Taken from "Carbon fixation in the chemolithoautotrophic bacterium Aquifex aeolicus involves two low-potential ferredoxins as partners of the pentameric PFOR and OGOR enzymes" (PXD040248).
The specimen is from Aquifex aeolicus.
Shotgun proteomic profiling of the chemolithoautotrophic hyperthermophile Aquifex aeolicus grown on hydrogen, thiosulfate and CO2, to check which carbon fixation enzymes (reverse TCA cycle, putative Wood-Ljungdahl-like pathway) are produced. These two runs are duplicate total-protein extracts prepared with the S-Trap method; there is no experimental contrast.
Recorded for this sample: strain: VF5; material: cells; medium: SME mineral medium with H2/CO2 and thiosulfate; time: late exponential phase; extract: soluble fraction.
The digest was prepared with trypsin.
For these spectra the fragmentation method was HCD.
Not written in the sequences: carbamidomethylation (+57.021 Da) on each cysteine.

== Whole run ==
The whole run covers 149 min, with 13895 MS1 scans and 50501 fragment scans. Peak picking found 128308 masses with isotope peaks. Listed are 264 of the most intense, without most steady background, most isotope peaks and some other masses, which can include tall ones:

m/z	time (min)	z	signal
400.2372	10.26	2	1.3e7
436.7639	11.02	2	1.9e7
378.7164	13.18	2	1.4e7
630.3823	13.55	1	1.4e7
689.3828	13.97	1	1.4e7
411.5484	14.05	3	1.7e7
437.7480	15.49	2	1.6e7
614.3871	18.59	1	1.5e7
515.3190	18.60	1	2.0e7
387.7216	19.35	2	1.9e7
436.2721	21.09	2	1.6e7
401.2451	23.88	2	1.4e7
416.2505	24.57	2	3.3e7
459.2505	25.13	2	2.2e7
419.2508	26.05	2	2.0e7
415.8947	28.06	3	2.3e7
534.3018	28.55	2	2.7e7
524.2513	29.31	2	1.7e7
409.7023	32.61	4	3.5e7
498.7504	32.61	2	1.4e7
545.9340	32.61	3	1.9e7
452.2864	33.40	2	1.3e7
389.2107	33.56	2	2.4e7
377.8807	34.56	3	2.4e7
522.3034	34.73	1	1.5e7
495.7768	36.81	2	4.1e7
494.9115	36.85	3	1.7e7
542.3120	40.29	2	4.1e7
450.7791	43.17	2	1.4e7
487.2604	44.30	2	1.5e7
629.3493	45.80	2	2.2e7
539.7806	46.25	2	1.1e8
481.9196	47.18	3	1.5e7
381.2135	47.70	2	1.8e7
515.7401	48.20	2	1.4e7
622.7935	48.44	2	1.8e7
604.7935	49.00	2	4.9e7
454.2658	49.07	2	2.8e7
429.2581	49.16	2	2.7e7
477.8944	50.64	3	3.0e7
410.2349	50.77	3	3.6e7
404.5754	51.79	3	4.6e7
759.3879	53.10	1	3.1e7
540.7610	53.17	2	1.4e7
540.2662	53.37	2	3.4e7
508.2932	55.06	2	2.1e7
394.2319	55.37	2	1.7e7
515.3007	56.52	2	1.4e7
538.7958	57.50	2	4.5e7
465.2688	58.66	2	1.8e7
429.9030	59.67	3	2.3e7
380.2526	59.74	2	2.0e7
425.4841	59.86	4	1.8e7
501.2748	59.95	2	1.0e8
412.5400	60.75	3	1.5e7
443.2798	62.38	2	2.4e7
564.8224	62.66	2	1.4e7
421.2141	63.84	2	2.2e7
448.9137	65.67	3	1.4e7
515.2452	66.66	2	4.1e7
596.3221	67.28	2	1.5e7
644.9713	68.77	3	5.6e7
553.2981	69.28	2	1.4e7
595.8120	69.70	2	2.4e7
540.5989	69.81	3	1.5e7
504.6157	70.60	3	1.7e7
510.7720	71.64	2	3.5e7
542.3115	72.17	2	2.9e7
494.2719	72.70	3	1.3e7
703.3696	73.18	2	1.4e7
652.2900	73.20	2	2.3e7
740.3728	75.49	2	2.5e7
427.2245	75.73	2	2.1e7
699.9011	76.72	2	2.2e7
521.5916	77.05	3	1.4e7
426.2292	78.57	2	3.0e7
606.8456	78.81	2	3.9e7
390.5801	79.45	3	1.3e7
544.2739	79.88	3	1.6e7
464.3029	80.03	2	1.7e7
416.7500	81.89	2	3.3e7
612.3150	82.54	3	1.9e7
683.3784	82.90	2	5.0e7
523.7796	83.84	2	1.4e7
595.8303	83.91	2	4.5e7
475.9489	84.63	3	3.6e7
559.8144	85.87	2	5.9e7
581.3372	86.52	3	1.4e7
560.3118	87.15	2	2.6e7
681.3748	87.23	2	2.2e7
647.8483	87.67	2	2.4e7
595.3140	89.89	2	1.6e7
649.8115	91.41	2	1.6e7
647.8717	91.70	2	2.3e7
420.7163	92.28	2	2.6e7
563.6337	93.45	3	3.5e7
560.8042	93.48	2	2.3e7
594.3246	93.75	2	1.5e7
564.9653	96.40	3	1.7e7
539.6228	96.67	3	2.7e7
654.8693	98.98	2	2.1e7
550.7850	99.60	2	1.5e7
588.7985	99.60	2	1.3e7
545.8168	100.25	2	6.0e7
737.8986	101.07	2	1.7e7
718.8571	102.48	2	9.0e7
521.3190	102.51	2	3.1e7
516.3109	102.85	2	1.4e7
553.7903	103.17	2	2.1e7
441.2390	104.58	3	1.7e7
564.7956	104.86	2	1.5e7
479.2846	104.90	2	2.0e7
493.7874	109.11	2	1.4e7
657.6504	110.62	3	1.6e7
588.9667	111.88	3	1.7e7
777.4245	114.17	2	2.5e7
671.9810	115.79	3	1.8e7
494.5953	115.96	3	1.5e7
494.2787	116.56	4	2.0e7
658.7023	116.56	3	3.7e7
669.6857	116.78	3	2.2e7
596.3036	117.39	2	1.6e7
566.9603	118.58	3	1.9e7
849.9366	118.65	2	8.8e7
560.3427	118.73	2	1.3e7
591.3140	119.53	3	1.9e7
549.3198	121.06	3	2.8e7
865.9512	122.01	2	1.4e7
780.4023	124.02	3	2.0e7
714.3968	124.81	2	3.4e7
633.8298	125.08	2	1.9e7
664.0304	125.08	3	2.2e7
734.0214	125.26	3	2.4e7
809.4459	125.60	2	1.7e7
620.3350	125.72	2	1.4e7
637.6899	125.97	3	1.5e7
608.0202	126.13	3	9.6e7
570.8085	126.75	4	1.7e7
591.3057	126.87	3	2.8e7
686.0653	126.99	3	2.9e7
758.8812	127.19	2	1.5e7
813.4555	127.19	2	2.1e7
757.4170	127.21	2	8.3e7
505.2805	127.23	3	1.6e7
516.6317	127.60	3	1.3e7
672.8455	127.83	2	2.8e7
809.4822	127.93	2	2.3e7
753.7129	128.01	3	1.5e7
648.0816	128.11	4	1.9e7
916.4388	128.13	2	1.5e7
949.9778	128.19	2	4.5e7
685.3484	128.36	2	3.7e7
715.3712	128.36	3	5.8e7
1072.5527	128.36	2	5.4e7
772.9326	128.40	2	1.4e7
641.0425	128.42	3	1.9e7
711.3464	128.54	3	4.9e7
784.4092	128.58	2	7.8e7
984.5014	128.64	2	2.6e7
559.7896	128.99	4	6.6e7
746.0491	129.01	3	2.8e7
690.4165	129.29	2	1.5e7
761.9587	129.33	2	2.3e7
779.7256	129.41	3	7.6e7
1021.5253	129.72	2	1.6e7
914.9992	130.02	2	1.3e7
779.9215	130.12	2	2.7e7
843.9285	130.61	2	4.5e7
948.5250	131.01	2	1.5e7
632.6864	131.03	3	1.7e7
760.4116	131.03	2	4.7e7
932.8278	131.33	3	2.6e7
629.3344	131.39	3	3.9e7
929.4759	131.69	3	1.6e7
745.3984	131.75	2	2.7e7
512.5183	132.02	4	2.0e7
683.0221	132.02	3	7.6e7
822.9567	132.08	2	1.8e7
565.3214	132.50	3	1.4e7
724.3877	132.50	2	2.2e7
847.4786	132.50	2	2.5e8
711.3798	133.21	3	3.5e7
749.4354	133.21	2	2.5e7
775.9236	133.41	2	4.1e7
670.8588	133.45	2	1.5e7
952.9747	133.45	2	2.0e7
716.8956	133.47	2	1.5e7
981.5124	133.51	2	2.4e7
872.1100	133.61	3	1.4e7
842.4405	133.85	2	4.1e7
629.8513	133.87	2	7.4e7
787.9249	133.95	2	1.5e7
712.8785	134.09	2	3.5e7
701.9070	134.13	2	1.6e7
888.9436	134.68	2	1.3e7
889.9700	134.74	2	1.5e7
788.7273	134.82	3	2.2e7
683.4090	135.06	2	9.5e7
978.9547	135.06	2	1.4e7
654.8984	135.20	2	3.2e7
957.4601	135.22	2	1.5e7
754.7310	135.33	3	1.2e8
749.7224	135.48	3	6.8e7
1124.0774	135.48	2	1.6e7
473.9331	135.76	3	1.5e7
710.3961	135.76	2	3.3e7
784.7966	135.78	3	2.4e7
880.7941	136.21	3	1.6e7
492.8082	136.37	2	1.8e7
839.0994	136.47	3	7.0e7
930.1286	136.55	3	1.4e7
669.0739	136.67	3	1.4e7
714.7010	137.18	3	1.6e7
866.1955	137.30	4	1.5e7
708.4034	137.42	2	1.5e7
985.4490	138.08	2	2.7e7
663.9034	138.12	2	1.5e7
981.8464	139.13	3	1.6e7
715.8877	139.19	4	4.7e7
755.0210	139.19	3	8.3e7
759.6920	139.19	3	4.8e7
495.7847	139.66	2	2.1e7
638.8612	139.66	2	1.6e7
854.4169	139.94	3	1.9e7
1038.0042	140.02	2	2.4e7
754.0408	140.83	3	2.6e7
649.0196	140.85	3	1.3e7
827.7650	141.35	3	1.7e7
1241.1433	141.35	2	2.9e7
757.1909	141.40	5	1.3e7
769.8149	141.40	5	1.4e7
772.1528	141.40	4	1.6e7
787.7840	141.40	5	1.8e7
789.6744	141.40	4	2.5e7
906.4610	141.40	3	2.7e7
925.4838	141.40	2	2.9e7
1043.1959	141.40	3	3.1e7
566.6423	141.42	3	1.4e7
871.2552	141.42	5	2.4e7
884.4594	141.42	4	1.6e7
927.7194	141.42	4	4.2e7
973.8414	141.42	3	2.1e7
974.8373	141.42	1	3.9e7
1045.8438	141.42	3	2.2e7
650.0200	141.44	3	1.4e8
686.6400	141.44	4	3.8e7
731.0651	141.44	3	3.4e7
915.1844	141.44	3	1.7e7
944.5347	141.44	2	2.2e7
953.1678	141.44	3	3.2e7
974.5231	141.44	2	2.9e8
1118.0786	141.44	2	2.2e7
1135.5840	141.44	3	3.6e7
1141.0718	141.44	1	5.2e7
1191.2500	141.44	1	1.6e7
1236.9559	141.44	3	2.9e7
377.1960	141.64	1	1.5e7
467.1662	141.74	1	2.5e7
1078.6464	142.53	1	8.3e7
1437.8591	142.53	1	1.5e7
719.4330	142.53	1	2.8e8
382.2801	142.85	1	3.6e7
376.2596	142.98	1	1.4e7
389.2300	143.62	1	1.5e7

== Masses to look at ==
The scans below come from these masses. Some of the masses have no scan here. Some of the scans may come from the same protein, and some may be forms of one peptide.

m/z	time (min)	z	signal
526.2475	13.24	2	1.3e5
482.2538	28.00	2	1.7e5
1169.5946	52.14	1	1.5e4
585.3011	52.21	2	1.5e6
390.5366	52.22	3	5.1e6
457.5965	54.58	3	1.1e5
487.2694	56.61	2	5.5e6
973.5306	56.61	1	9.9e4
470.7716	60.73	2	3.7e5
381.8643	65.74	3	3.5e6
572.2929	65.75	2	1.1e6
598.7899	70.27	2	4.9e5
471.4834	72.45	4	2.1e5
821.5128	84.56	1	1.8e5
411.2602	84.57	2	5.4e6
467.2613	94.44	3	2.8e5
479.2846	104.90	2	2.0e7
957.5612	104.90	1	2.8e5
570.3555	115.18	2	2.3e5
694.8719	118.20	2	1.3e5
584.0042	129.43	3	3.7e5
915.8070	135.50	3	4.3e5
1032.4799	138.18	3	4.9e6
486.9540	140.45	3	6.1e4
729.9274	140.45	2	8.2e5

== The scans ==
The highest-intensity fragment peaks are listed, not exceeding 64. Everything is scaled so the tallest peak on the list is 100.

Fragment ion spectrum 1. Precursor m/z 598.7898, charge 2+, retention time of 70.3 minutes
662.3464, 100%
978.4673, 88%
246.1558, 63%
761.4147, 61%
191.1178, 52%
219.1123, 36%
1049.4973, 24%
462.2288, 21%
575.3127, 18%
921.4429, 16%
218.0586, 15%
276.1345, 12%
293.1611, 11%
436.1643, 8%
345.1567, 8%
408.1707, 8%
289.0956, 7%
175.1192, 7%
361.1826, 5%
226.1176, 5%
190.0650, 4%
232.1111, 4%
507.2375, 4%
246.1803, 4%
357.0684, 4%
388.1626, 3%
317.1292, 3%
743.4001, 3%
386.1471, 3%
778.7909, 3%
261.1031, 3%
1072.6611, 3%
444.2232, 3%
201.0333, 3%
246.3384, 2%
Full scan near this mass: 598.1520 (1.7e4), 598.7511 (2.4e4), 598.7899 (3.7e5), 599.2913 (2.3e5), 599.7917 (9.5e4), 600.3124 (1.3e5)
Best candidate: FAGCVSITDAR - very strong
Protein: CRISPR type III-associated protein domain-containing protein (aq_381, O66702)
What each peak is: y1 = 175.1192, y2 = 246.1558, y3 = 361.1826, y4 = 462.2288, y5 = 575.3127, y6 = 662.3464, y7 = 761.4147, y8 = 921.4429, y9 = 978.4673, y10 = 1049.4973, b2 = 219.1123, b3 = 276.1345, b4 = 436.1643, y4-H2O = 444.2232, y7-H2O = 743.4001, a2 = 191.1178, a4 = 408.1707, int(GC-CO) = 190.0650, int(GC) = 218.0586, int(AGC) = 289.0956, int(GCV) = 317.1292, int(AGCV) = 388.1626

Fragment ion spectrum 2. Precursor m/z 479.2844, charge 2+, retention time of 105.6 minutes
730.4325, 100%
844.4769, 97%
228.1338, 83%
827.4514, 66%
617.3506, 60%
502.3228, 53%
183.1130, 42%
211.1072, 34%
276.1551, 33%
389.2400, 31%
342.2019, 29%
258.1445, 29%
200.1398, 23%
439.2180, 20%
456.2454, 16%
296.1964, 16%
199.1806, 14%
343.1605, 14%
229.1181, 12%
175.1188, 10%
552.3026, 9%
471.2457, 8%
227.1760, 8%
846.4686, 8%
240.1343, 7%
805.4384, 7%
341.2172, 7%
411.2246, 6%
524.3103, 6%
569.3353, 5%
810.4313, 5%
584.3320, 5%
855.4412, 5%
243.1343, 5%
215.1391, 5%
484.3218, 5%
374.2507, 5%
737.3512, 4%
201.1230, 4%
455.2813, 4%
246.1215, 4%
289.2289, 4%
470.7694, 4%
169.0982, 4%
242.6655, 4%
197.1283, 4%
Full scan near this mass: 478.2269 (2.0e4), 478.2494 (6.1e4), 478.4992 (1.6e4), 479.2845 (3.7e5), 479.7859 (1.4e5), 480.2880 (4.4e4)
Best candidate: LNLDLLEK - very strong
Protein: Uncharacterized protein aq_545 (aq_545, O66822)
What each peak is: y2 = 276.1551, y3 = 389.2400, y4 = 502.3228, y5 = 617.3506, y6 = 730.4325, y7 = 844.4769, b2 = 228.1338, b3 = 341.2172, b4 = 456.2454, y2-H2O = 258.1445, y7-NH3 = 827.4514, b2-NH3 = 211.1072, b4-NH3 = 439.2180, b5-NH3 = 552.3026, a2 = 200.1398, prec-NH3^2+ = 470.7694, int(LL-CO) = 199.1806, int(LD-CO) = 201.1230, int(LE-CO) = 215.1391, int(LL) = 227.1760, int(LD) = 229.1181, int(LE) = 243.1343, int(LDL) = 342.2019, int(NLD) = 343.1605, int(DLLE) = 471.2457

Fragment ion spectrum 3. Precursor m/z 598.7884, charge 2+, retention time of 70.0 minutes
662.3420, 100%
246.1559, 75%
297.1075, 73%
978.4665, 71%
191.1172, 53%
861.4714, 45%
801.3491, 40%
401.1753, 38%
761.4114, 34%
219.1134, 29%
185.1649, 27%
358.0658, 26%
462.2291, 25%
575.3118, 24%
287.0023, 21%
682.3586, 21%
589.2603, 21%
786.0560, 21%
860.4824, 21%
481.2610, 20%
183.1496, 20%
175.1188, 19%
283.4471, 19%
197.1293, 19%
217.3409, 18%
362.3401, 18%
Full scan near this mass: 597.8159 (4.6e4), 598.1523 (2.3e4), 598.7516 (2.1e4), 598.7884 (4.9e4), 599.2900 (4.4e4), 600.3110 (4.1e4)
Same precursor as scan 1 and at about the same time. Shared peaks include that scan's b2, y1, y2, y4, y5, y6, y7 and y9.
Best candidate: FAGCVSITDAR - very strong
Protein: CRISPR type III-associated protein domain-containing protein (aq_381, O66702)
What each peak is: y1 = 175.1188, y2 = 246.1559, y4 = 462.2291, y5 = 575.3118, y6 = 662.3420, y7 = 761.4114, y9 = 978.4665, b2 = 219.1134, a2 = 191.1172

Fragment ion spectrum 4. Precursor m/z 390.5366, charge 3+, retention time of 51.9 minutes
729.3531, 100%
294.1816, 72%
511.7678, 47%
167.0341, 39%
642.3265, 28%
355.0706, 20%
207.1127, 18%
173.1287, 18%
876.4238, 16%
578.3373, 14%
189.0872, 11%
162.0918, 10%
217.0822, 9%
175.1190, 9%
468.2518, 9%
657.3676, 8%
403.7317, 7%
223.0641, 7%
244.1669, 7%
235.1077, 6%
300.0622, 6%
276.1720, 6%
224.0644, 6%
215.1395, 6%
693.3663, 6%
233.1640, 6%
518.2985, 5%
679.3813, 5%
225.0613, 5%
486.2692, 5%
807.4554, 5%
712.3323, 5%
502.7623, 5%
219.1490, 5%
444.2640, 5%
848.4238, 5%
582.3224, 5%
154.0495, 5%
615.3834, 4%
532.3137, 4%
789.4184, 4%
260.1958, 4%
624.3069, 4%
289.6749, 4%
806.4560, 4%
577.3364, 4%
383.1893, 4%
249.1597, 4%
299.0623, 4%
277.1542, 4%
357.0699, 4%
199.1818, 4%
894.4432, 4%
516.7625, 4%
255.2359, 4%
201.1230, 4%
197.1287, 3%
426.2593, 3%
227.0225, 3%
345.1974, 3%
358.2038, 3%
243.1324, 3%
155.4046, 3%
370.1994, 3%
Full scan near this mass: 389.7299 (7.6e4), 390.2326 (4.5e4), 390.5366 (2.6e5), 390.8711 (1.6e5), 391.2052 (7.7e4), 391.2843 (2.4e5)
Best candidate: FSEIRQDFK - very strong
Protein: Uncharacterized protein aq_545 (aq_545, O66822)
What each peak is: y2 = 294.1816, y5 = 693.3663, y6 = 806.4560, y6^2+ = 403.7317, y7^2+ = 468.2518, y8^2+ = 511.7678, b2 = 235.1077, b7 = 876.4238, y2-H2O = 276.1720, y2-NH3 = 277.1542, y6-NH3 = 789.4184, y8-H2O^2+ = 502.7623, a2 = 207.1127, a7 = 848.4238, int(SEIR) = 486.2692

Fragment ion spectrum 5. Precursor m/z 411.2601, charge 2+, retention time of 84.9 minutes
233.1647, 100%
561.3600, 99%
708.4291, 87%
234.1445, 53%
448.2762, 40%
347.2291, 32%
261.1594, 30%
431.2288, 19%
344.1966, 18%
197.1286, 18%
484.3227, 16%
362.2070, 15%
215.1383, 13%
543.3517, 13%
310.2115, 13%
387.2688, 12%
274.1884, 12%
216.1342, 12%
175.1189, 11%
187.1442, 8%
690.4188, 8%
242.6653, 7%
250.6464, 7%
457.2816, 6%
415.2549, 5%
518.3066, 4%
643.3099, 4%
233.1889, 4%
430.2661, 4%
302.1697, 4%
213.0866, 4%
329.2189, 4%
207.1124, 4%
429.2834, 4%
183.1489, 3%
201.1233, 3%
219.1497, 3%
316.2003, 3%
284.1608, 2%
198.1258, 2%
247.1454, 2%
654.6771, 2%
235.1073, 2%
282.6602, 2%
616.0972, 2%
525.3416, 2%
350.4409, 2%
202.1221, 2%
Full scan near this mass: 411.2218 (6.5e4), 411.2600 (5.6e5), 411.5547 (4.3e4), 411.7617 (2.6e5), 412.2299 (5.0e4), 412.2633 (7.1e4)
Best candidate: IFLTLSK - very strong
Protein: Uncharacterized protein aq_545 (aq_545, O66822)
What each peak is: y2 = 234.1445, y3 = 347.2291, y4 = 448.2762, y5 = 561.3600, y6 = 708.4291, b2 = 261.1594, y2-H2O = 216.1342, y3-H2O = 329.2189, y4-H2O = 430.2661, y5-H2O = 543.3517, y6-H2O = 690.4188, b4-H2O = 457.2816, a2 = 233.1647, int(LT-CO) = 187.1442, int(LT-H2O) = 197.1286, int(LS) = 201.1233, int(LT) = 215.1383, int(TLS-H2O) = 284.1608, int(TLS) = 302.1697, int(FLT-H2O) = 344.1966, int(FLT) = 362.2070, int(LTLS) = 415.2549

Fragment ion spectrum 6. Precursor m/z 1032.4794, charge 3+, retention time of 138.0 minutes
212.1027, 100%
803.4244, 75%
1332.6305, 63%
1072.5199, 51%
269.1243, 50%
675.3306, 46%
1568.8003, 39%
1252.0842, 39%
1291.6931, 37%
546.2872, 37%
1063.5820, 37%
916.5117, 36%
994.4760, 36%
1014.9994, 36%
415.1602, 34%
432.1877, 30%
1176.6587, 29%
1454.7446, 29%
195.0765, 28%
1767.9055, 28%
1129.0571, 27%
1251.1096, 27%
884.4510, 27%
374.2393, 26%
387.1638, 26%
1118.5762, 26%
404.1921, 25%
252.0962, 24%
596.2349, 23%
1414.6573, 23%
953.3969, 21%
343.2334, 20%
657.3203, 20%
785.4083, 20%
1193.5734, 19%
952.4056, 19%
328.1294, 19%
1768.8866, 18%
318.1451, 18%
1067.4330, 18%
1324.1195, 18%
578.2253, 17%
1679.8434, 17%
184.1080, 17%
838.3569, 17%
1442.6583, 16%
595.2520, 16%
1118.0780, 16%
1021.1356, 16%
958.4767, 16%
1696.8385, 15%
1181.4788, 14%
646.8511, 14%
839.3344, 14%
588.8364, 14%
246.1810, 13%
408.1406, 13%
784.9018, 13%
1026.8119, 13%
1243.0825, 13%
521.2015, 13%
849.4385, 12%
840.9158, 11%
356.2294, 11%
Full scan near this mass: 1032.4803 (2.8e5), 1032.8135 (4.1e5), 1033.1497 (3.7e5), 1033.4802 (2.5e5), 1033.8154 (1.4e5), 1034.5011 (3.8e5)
Best candidate: NPGYYDEIDNFAQNYDLFIKEGDQVK - very strong
Protein: Uncharacterized protein aq_545 (aq_545, O66822)
What each peak is: y2 = 246.1810, y3 = 374.2393, y5 = 546.2872, y6 = 675.3306, y7 = 803.4244, y8 = 916.5117, y9 = 1063.5820, y10 = 1176.6587, y10^2+ = 588.8364, y11 = 1291.6931, y12 = 1454.7446, y13 = 1568.8003, y13^2+ = 784.9018, y14 = 1696.8385, y15 = 1767.9055, y15^2+ = 884.4510, y17^2+ = 1014.9994, y18^2+ = 1072.5199, y19^2+ = 1129.0571, y20^2+ = 1193.5734, y21^2+ = 1251.1096, y22^2+ = 1332.6305, y24^2+ = 1442.6583, b2 = 212.1027, b3 = 269.1243, b4 = 432.1877, b5 = 595.2520, b8 = 952.4056, b9 = 1067.4330, b10 = 1181.4788, y3-H2O = 356.2294, y6-H2O = 657.3203, y7-H2O = 785.4083, y14-NH3 = 1679.8434, y22-NH3^2+ = 1324.1195, b2-NH3 = 195.0765, b3-NH3 = 252.0962, b4-NH3 = 415.1602, b5-NH3 = 578.2253, a2 = 184.1080, a4 = 404.1921, prec-NH3^3+ = 1026.8119, int(PGY) = 318.1451, int(YDE) = 408.1406, int(QNYD) = 521.2015, int(PGYYD) = 596.2349

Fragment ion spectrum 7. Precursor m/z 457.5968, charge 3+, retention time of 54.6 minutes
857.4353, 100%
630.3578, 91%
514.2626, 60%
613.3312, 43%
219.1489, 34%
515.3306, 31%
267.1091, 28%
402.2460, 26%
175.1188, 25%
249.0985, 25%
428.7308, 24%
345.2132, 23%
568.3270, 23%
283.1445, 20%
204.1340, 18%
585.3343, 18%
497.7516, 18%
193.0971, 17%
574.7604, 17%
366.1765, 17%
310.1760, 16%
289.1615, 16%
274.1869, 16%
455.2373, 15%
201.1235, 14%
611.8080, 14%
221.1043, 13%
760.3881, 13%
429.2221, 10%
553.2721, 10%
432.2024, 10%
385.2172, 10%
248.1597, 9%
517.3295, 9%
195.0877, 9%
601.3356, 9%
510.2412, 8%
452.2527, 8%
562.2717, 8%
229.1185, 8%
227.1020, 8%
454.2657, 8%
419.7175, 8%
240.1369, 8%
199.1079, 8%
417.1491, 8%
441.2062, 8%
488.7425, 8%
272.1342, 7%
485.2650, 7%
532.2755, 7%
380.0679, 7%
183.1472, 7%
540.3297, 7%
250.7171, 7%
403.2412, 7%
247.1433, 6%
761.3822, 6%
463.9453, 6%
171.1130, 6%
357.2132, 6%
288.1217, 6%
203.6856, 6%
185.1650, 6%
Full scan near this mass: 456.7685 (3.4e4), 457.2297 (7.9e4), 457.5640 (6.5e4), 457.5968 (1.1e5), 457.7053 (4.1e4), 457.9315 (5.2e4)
Best candidate: VREEVKDLINR - very strong
Protein: CRISPR type III-associated protein domain-containing protein (aq_381, O66702)
What each peak is: y1 = 175.1188, y2 = 289.1615, y3 = 402.2460, y4 = 515.3306, y5 = 630.3578, b3 = 385.2172, b4 = 514.2626, b5 = 613.3312, b7^2+ = 428.7308, y2-NH3 = 272.1342, a5 = 585.3343, int(EVK) = 357.2132

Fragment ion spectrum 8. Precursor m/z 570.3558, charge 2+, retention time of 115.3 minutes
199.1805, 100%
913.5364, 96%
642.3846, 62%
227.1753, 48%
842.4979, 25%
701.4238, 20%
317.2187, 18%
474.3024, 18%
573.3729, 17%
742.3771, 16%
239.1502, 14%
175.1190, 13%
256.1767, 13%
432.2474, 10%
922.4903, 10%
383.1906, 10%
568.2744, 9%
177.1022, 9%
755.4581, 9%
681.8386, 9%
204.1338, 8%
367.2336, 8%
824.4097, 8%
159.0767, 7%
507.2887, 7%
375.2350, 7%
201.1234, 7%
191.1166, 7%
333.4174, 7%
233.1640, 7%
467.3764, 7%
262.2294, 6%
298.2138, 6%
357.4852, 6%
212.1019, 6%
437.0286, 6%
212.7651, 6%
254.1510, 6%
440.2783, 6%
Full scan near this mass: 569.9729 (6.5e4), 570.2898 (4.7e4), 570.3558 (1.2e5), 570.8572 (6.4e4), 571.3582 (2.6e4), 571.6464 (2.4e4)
Best candidate: LIASLPIDGIK - very strong
Protein: Radical SAM core domain-containing protein (aq_632, O66879)
What each peak is: y3 = 317.2187, y4 = 432.2474, y6 = 642.3846, y7 = 755.4581, y8 = 842.4979, y9 = 913.5364, b2 = 227.1753, b3 = 298.2138, b4-H2O = 367.2336, a2 = 199.1805, int(AS) = 159.0767, int(SL) = 201.1234, int(PIDG) = 383.1906

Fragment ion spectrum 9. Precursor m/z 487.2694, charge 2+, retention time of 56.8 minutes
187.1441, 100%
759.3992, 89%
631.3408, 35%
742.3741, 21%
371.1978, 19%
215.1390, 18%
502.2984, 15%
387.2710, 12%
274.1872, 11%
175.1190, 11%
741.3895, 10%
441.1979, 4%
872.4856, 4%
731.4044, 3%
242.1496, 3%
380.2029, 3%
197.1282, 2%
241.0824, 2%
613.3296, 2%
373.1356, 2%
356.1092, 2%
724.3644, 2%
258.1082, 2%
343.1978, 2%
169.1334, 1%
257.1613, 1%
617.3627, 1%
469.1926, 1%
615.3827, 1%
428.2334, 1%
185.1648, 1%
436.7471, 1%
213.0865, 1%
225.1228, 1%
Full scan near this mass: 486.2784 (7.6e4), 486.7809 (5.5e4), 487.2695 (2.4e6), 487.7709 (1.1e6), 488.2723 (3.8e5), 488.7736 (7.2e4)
Best candidate: TLQEDIVR - very strong
Protein: Uncharacterized protein aq_545 (aq_545, O66822)
What each peak is: y1 = 175.1190, y2 = 274.1872, y3 = 387.2710, y4 = 502.2984, y5 = 631.3408, y6 = 759.3992, y6^2+ = 380.2029, y7 = 872.4856, y7^2+ = 436.7471, b2 = 215.1390, b3 = 343.1978, y2-NH3 = 257.1613, y5-H2O = 613.3296, y6-H2O = 741.3895, y6-NH3 = 742.3741, y6-H2O^2+ = 371.1978, y7-NH3^2+ = 428.2334, b2-H2O = 197.1282, a2 = 187.1441, int(LQ) = 242.1496, int(QE) = 258.1082, int(QED) = 373.1356

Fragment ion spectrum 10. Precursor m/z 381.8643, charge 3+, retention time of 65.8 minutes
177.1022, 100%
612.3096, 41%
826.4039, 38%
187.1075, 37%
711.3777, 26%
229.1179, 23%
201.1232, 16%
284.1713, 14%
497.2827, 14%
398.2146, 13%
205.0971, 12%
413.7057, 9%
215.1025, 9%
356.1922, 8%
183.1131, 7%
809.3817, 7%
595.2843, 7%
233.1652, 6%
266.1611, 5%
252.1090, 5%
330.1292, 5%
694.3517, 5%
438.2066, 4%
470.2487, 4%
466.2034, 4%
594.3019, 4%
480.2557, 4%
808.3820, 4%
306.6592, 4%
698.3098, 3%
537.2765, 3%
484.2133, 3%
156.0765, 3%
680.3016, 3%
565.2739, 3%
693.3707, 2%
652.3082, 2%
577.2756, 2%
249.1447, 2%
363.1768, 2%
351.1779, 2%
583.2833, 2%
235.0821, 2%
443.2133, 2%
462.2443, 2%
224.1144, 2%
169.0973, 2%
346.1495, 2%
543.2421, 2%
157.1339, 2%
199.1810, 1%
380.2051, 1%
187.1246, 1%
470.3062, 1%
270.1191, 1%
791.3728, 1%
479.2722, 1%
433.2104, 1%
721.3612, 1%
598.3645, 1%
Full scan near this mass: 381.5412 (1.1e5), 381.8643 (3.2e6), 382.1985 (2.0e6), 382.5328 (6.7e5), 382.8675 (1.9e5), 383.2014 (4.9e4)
Best candidate: GFIDVDVNHK - very strong
Protein: Uncharacterized protein aq_545 (aq_545, O66822)
What each peak is: y2 = 284.1713, y3 = 398.2146, y4 = 497.2827, y4^2+ = 249.1447, y5 = 612.3096, y5^2+ = 306.6592, y6 = 711.3777, y6^2+ = 356.1922, y7 = 826.4039, y7^2+ = 413.7057, y8^2+ = 470.2487, b2 = 205.0971, b4 = 433.2104, y2-H2O = 266.1611, y3-H2O = 380.2051, y4-H2O = 479.2722, y4-NH3 = 480.2557, y5-H2O = 594.3019, y5-NH3 = 595.2843, y6-H2O = 693.3707, y6-NH3 = 694.3517, y7-NH3 = 809.3817, a2 = 177.1022, int(DV-CO) = 187.1075, int(ID-CO) = 201.1232, int(DV) = 215.1025, int(NH-CO) = 224.1144, int(ID) = 229.1179, int(NH) = 252.1090, int(DVD) = 330.1292, int(VNH) = 351.1779, int(IDVD) = 443.2133, int(DVNH) = 466.2034

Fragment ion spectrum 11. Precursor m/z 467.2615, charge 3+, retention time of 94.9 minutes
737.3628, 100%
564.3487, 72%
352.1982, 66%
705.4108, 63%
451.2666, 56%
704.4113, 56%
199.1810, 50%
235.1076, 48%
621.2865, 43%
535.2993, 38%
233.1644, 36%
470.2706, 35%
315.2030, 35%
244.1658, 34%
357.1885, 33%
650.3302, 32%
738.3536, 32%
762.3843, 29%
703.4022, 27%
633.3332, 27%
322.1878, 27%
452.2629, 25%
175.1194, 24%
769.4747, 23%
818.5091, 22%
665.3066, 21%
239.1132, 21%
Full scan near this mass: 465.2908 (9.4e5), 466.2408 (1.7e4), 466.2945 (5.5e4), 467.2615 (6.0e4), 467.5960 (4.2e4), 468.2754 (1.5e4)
Best candidate: THLVIVSDNVFR - very strong
Protein: CRISPR type III-associated protein domain-containing protein (aq_381, O66702)
What each peak is: y1 = 175.1194, y2 = 322.1878, y4 = 535.2993, y5 = 650.3302, y6 = 737.3628, b2 = 239.1132, b3 = 352.1982, b4 = 451.2666, b5 = 564.3487

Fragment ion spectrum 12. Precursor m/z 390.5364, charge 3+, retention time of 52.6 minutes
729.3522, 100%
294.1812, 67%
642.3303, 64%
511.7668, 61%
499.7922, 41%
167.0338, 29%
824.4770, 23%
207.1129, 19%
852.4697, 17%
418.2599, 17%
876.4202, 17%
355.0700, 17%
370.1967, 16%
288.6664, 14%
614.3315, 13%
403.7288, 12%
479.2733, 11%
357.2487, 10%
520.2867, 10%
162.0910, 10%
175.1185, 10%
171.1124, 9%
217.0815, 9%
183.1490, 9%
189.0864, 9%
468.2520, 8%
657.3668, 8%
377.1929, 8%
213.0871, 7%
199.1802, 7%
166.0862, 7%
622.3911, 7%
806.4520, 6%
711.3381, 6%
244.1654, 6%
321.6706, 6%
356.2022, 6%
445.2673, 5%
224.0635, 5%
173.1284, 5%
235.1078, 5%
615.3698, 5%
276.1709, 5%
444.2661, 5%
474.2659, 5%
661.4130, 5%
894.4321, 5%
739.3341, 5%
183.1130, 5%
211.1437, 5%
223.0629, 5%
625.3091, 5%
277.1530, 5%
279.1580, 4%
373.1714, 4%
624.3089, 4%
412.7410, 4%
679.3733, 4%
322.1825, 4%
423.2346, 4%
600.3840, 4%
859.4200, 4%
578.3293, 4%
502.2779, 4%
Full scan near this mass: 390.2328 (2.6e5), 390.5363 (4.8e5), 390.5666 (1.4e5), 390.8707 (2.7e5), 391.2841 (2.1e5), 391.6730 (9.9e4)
Same precursor as scan 4. Recurring here: scan 4's b2, b7, y2, y6, y6^2+, y7^2+ and y8^2+.
Best candidate: FSEIRQDFK - very strong
Protein: Uncharacterized protein aq_545 (aq_545, O66822)
What each peak is: y2 = 294.1812, y6 = 806.4520, y6^2+ = 403.7288, y7^2+ = 468.2520, y8^2+ = 511.7668, b2 = 235.1078, b7 = 876.4202, y2-H2O = 276.1709, y2-NH3 = 277.1530, a2 = 207.1129

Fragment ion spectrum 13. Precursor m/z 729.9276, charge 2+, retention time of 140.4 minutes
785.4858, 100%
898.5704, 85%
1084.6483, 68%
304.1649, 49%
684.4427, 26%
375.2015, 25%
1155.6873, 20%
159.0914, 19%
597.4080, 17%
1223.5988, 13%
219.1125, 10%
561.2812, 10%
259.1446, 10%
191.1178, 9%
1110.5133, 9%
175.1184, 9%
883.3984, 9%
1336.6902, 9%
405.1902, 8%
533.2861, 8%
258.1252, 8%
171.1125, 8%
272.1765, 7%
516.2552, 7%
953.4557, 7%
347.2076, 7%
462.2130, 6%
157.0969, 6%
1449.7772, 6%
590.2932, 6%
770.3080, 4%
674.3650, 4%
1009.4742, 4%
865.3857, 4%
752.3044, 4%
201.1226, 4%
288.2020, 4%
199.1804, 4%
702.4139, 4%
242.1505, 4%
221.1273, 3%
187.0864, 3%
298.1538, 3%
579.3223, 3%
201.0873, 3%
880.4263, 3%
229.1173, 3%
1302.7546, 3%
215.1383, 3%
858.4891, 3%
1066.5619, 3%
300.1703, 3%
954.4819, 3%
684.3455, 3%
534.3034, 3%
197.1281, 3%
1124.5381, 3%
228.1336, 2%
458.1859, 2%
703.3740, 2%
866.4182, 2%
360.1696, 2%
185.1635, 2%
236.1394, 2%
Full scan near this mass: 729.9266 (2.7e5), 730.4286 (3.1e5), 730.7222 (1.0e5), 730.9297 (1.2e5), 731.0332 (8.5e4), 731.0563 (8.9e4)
Best candidate: GVFAWITSPIVLR - very strong
Protein: CRISPR type III-associated protein domain-containing protein (aq_381, O66702)
What each peak is: y1 = 175.1184, y2 = 288.2020, y5 = 597.4080, y6 = 684.4427, y7 = 785.4858, y8 = 898.5704, y9 = 1084.6483, y10 = 1155.6873, y11 = 1302.7546, b2 = 157.0969, b3 = 304.1649, b4 = 375.2015, b5 = 561.2812, b6 = 674.3650, a4 = 347.2076, a5 = 533.2861, int(FA-CO) = 191.1178, int(IT-H2O) = 197.1281, int(IT) = 215.1383, int(FA) = 219.1125, int(AW) = 258.1252, int(WI-CO) = 272.1765, int(WI) = 300.1703, int(FAW) = 405.1902, imm. W = 159.0914
Probably mixed in: AVEGAEALLILTEWDEFKR, charge 3, m/z 730.72; its peaks: b2 = 171.1125, y4 = 579.3223, y6 = 880.4263, y7 = 1009.4742, y8 = 1110.5133, y9 = 1223.5988, y10 = 1336.6902, y11 = 1449.7772

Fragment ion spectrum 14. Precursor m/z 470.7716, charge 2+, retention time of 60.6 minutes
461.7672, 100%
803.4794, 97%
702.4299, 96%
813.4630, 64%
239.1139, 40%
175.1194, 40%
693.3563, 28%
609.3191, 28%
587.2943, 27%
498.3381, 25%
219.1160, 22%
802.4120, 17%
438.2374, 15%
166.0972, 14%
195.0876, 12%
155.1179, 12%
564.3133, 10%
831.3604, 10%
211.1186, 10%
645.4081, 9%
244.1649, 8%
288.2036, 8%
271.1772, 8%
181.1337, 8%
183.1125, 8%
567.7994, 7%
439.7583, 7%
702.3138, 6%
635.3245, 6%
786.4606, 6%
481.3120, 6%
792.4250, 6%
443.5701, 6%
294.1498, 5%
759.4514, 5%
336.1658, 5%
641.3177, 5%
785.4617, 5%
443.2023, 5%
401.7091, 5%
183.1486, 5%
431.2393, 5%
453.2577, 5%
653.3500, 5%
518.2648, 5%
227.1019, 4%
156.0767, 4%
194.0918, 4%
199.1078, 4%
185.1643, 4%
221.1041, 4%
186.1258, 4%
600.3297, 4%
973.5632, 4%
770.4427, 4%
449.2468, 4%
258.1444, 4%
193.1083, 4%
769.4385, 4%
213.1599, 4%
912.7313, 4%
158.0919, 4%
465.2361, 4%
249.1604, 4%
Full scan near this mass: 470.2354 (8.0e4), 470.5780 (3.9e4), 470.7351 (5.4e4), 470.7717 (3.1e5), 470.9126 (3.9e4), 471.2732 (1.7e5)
Best candidate: HTGFPILR - very strong
Protein: CRISPR type III-associated protein domain-containing protein (aq_381, O66702)
What each peak is: y1 = 175.1194, y2 = 288.2036, y4 = 498.3381, y5 = 645.4081, y6 = 702.4299, y7 = 803.4794, b2 = 239.1139, b4 = 443.2023, b6 = 653.3500, y1-NH3 = 158.0919, y2-NH3 = 271.1772, y4-NH3 = 481.3120, y7-H2O = 785.4617, y7-NH3 = 786.4606, b2-H2O = 221.1041, b6-H2O = 635.3245, a2 = 211.1186, prec-H2O^2+ = 461.7672

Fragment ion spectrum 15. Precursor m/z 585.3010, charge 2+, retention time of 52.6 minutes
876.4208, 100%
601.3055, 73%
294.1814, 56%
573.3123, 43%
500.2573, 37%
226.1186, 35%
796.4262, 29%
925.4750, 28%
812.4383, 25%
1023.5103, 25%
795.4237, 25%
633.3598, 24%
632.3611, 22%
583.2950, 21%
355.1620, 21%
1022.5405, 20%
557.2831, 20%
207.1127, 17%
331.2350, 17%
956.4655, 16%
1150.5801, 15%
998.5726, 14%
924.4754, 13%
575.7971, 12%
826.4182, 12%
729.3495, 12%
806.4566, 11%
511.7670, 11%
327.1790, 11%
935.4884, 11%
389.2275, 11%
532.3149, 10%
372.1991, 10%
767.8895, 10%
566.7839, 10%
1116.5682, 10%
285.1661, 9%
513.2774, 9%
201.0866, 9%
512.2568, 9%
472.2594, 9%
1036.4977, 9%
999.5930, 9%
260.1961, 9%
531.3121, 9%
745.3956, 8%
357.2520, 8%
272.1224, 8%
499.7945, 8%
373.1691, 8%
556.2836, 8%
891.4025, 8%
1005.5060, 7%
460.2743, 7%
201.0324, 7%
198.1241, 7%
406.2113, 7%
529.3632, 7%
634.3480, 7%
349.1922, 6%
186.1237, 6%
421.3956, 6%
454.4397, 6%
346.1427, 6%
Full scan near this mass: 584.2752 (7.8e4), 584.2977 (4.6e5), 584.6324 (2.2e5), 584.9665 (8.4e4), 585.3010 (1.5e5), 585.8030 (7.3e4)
The same neutral mass as scan 12, in a different charge state and at about the same time. Recurring here: scan 12's b7, y2, y6 and y8^2+.
Best candidate: FSEIRQDFK - very strong
Protein: Uncharacterized protein aq_545 (aq_545, O66822)
What each peak is: y2 = 294.1814, y6 = 806.4566, y7 = 935.4884, y8 = 1022.5405, y8^2+ = 511.7670, b7 = 876.4208, b8^2+ = 512.2568, y8-NH3 = 1005.5060, b3-H2O = 346.1427, b6-H2O^2+ = 372.1991, a2 = 207.1127, int(IRQD) = 513.2774
Probably mixed in: RQSQTPQEYTAEAIK, charge 3, m/z 583.96; its peaks: y2 = 260.1961, b2 = 285.1661, y3 = 331.2350, y4 = 460.2743, b4 = 500.2573, y5 = 531.3121, b5 = 601.3055, y6 = 632.3611, y7 = 795.4237, b7 = 826.4182

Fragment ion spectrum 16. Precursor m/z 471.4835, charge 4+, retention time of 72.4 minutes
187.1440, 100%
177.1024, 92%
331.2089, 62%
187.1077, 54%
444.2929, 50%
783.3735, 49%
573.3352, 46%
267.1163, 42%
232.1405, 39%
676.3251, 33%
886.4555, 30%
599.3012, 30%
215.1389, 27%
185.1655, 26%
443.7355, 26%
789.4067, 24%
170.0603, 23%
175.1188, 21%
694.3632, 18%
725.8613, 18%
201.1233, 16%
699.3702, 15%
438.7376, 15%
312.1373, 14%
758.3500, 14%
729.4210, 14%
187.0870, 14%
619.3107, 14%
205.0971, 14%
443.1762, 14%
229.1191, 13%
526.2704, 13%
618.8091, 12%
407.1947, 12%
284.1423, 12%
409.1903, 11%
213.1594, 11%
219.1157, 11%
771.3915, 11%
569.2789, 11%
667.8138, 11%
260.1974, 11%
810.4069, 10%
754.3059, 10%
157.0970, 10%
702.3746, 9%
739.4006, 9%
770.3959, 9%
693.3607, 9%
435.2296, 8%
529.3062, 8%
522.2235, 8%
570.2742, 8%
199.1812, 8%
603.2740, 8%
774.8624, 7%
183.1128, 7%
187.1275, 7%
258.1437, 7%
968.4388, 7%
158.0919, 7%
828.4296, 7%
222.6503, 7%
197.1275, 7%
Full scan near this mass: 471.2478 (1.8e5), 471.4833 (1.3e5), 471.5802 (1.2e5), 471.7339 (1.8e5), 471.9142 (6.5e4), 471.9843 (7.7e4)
Compared with scan 10, the neutral mass is about 739.33 Da heavier. The peaks in common include scan 10's b2. Shifted by that mass, divided by the ion's charge: scan 10's y4^2+ to 618.8091 (y10^2+ here), y5^2+ to 676.3251 (y11^2+ here), y6^2+ to 725.8613 (y12^2+ here), y7^2+ to 783.3735 (y13^2+ here).
Best candidate: GFIDVDVNHKHVDMEK - very strong
Protein: Uncharacterized protein aq_545 (aq_545, O66822)
What each peak is: y3 = 407.1947, y4 = 522.2235, y6 = 758.3500, y7 = 886.4555, y9^2+ = 569.2789, y10^2+ = 618.8091, y11^2+ = 676.3251, y12^2+ = 725.8613, y13^2+ = 783.3735, b2 = 205.0971, y2-H2O = 258.1437, y5-H2O = 603.2740, y11-NH3^2+ = 667.8138, y13-NH3^2+ = 774.8624, b2-H2O = 187.0870, a2 = 177.1024, y10^2+ 13C = 619.3107

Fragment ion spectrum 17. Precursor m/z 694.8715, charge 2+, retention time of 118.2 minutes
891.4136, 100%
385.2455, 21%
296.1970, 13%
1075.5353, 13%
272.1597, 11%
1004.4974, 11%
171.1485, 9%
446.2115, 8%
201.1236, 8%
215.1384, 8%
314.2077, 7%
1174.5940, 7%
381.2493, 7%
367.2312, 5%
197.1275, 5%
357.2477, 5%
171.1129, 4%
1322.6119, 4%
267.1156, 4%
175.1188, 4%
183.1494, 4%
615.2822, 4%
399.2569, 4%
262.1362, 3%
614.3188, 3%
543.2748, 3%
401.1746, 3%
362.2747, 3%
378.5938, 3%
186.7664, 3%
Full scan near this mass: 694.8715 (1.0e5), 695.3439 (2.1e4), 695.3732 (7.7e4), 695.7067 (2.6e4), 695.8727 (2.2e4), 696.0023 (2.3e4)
Best candidate: ITVALPFTCPNR - strong
Protein: Radical SAM core domain-containing protein (aq_632, O66879)
What each peak is: y1 = 175.1188, y7 = 891.4136, y7^2+ = 446.2115, y8 = 1004.4974, y9 = 1075.5353, y10 = 1174.5940, b2 = 215.1384, b3 = 314.2077, b4 = 385.2455, b2-H2O = 197.1275, b3-H2O = 296.1970, b4-H2O = 367.2312, a4 = 357.2477, int(VA) = 171.1129, int(TV) = 201.1236, int(TVA) = 272.1597, int(VALP) = 381.2493

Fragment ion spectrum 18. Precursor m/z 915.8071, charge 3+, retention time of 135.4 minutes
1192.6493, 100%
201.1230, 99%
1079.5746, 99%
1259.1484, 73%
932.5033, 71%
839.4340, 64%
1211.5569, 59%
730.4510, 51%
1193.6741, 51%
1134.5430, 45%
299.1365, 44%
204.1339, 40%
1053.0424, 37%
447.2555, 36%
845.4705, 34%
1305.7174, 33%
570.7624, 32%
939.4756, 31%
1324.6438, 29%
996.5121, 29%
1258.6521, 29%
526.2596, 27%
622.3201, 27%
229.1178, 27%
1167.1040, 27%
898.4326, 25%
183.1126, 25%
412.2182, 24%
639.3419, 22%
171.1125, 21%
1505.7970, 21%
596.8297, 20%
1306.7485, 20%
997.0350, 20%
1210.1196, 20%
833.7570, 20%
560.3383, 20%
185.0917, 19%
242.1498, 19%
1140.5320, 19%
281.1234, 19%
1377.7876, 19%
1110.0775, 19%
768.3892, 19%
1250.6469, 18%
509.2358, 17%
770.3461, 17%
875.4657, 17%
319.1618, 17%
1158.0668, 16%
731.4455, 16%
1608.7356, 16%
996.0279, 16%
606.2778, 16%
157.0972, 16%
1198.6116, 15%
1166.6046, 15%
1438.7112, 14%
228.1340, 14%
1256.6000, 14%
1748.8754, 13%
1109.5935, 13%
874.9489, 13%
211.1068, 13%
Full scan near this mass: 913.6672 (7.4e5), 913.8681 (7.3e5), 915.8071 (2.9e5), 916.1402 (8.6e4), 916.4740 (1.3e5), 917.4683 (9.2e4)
Best candidate: EVPSNLNLEENEAILFSDGLIKDGK as its M+1 isotope - very strong
Protein: CRISPR type III-associated protein domain-containing protein (aq_381, O66702)
What each peak is: y2 = 204.1339, y3 = 319.1618, y4 = 447.2555, y5 = 560.3383, y7 = 730.4510, y8 = 845.4705, y9 = 932.5033, y10 = 1079.5746, y11 = 1192.6493, y11^2+ = 596.8297, y12 = 1305.7174, y14 = 1505.7970, y16 = 1748.8754, y16^2+ = 874.9489, y17^2+ = 939.4756, y18^2+ = 996.0279, y19^2+ = 1053.0424, y20^2+ = 1109.5935, y21^2+ = 1166.6046, y22^2+ = 1210.1196, y23^2+ = 1258.6521, y23^3+ = 839.4340, b2 = 229.1178, b9 = 996.5121, b2-H2O = 211.1068, b5-H2O = 509.2358, b6-H2O = 622.3201, a2 = 201.1230, int(PS-CO) = 157.0972, int(GL) = 171.1125, int(PS) = 185.0917, int(NL) = 228.1340, int(PSN-H2O) = 281.1234, int(PSN) = 299.1365, int(PSNL) = 412.2182, int(PSNLN) = 526.2596, int(PSNLNL) = 639.3419, y21^2+ 13C = 1167.1040, y23^2+ 13C = 1259.1484

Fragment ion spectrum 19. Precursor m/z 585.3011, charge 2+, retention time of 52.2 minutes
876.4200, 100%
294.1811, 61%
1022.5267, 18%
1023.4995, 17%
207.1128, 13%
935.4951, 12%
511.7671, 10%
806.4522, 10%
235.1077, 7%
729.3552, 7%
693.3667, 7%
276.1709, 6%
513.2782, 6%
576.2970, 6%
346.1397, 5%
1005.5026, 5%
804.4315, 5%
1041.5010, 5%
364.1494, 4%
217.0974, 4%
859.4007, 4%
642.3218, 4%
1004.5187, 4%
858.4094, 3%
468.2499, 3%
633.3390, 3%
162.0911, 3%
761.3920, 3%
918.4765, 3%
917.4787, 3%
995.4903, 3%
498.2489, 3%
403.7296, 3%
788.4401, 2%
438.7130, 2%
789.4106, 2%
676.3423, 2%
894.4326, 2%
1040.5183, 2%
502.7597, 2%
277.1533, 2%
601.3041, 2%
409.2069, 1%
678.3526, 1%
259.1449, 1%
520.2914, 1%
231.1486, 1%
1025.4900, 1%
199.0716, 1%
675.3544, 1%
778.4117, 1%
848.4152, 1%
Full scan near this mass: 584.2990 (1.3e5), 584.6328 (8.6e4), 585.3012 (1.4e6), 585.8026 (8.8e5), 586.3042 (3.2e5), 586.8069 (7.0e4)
The same precursor as scan 15 and at about the same time. Recurring here: scan 15's b7, y2, y6, y7, y8 and y8^2+.
Best candidate: FSEIRQDFK - very strong
Protein: Uncharacterized protein aq_545 (aq_545, O66822)
What each peak is: y2 = 294.1811, y3 = 409.2069, y5 = 693.3667, y6 = 806.4522, y6^2+ = 403.7296, y7 = 935.4951, y7^2+ = 468.2499, y8 = 1022.5267, y8^2+ = 511.7671, b2 = 235.1077, b3 = 364.1494, b5 = 633.3390, b6 = 761.3920, b7 = 876.4200, b7^2+ = 438.7130, y2-H2O = 276.1709, y2-NH3 = 277.1533, y5-H2O = 675.3544, y5-NH3 = 676.3423, y6-H2O = 788.4401, y7-H2O = 917.4787, y7-NH3 = 918.4765, y8-H2O = 1004.5187, y8-NH3 = 1005.5026, y8-H2O^2+ = 502.7597, b2-H2O = 217.0974, b3-H2O = 346.1397, b7-H2O = 858.4094, b7-NH3 = 859.4007, a2 = 207.1128, prec-H2O^2+ = 576.2970, int(IRQD) = 513.2782

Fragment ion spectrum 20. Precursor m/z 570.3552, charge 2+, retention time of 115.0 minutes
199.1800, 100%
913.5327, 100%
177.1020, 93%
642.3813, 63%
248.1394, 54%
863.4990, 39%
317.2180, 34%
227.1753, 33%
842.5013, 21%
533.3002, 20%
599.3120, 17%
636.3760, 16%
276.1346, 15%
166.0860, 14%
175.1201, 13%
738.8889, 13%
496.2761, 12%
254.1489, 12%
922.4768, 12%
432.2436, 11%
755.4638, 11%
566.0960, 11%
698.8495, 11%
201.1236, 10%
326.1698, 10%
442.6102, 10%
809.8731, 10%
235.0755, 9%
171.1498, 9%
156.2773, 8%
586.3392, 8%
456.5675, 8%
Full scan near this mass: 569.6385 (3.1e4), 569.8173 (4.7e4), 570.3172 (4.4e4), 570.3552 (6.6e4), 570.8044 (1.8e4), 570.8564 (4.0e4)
Same precursor as scan 8 and at about the same time. Recurring here: scan 8's b2, y3, y4, y6, y7, y8 and y9.
Best candidate: LIASLPIDGIK - very strong
Protein: Radical SAM core domain-containing protein (aq_632, O66879)
What each peak is: y3 = 317.2180, y4 = 432.2436, y6 = 642.3813, y7 = 755.4638, y8 = 842.5013, y9 = 913.5327, b2 = 227.1753, a2 = 199.1800, int(SL) = 201.1236, int(PID) = 326.1698, int(PIDGI) = 496.2761

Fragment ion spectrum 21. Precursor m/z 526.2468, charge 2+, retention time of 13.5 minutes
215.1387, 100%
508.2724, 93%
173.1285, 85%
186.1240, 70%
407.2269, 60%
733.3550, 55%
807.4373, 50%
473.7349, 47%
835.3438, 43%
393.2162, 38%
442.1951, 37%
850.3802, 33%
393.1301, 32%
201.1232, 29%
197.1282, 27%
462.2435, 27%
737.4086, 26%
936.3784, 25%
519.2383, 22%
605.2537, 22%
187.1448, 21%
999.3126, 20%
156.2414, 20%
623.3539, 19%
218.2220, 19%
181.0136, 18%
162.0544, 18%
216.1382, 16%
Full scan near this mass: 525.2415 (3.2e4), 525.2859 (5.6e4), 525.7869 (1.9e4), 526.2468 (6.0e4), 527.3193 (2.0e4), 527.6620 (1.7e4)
Best candidate: ITGETDEER as its M+2 isotope - weak
Protein: Radical SAM core domain-containing protein (aq_632, O66879), if the peptide is right
What each peak is: y7 = 835.3438, y8 = 936.3784, b2 = 215.1387, b2-H2O = 197.1282, a2 = 187.1448

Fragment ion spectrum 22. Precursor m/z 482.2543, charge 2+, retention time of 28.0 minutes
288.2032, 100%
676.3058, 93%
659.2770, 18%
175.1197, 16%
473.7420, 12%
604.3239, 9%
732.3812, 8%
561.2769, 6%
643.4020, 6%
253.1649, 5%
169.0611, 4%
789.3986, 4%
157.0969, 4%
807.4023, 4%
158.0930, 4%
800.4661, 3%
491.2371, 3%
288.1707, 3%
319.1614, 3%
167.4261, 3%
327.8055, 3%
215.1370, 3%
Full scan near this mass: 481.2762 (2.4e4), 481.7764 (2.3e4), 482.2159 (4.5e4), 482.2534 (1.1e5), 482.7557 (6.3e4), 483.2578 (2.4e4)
Best candidate: RFQEDLR - very strong
Protein: CRISPR type III-associated protein domain-containing protein (aq_381, O66702)
What each peak is: y1 = 175.1197, y2 = 288.2032, y6 = 807.4023, b4 = 561.2769, b5 = 676.3058, b6 = 789.3986, y1-NH3 = 158.0930, b5-NH3 = 659.2770, prec-NH3^2+ = 473.7420

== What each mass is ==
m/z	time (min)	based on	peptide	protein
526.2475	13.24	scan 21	ITGETDEER as its M+2 isotope (only a guess)	Radical SAM core domain-containing protein (O66879), if the peptide is right
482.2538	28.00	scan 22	RFQEDLR	CRISPR type III-associated protein domain-containing protein (O66702)
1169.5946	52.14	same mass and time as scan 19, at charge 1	FSEIRQDFK	aq_545
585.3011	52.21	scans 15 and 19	FSEIRQDFK	aq_545
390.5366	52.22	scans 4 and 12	FSEIRQDFK	aq_545
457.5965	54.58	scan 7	VREEVKDLINR	CRISPR type III-associated protein domain-containing protein (O66702)
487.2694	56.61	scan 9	TLQEDIVR	aq_545
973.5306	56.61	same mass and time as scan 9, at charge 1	TLQEDIVR	aq_545
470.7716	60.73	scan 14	HTGFPILR	CRISPR type III-associated protein domain-containing protein (O66702)
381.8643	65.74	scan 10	GFIDVDVNHK	aq_545
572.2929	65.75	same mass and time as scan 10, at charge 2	GFIDVDVNHK	aq_545
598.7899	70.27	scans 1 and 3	FAGCVSITDAR	CRISPR type III-associated protein domain-containing protein (O66702)
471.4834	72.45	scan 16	GFIDVDVNHKHVDMEK	aq_545
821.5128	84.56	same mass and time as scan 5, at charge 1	IFLTLSK	aq_545
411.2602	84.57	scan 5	IFLTLSK	aq_545
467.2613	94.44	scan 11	THLVIVSDNVFR	CRISPR type III-associated protein domain-containing protein (O66702)
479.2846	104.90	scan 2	LNLDLLEK	aq_545
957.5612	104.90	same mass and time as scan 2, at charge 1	LNLDLLEK	aq_545
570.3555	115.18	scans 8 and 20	LIASLPIDGIK	Radical SAM core domain-containing protein (O66879)
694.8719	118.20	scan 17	ITVALPFTCPNR	Radical SAM core domain-containing protein (O66879)
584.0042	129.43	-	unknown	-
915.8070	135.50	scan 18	EVPSNLNLEENEAILFSDGLIKDGK as its M+1 isotope	CRISPR type III-associated protein domain-containing protein (O66702)
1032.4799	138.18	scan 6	NPGYYDEIDNFAQNYDLFIKEGDQVK	aq_545
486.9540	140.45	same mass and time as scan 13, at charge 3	GVFAWITSPIVLR	CRISPR type III-associated protein domain-containing protein (O66702)
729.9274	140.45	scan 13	GVFAWITSPIVLR	CRISPR type III-associated protein domain-containing protein (O66702)

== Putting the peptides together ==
- Scans 1, 3, 7, 11, 13, 14, 18 and 22: 7 peptides of CRISPR type III-associated protein domain-containing protein (aq_381, O66702). These scans cover residues 36-43, 78-88, 99-118, 134-158, 196-207 and 267-277 of its 299 residues.
- Scans 2, 4, 5, 6, 9, 10, 12, 15, 16 and 19: 7 peptides of Uncharacterized protein aq_545 (aq_545, O66822). These scans cover residues 301-323 and 334-384 of its 399 residues.
- Scans 8, 17 and 20: 2 peptides of Radical SAM core domain-containing protein (aq_632, O66879). These scans cover residues 28-39 and 209-219 of its 317 residues. Scan 21 may belong here too.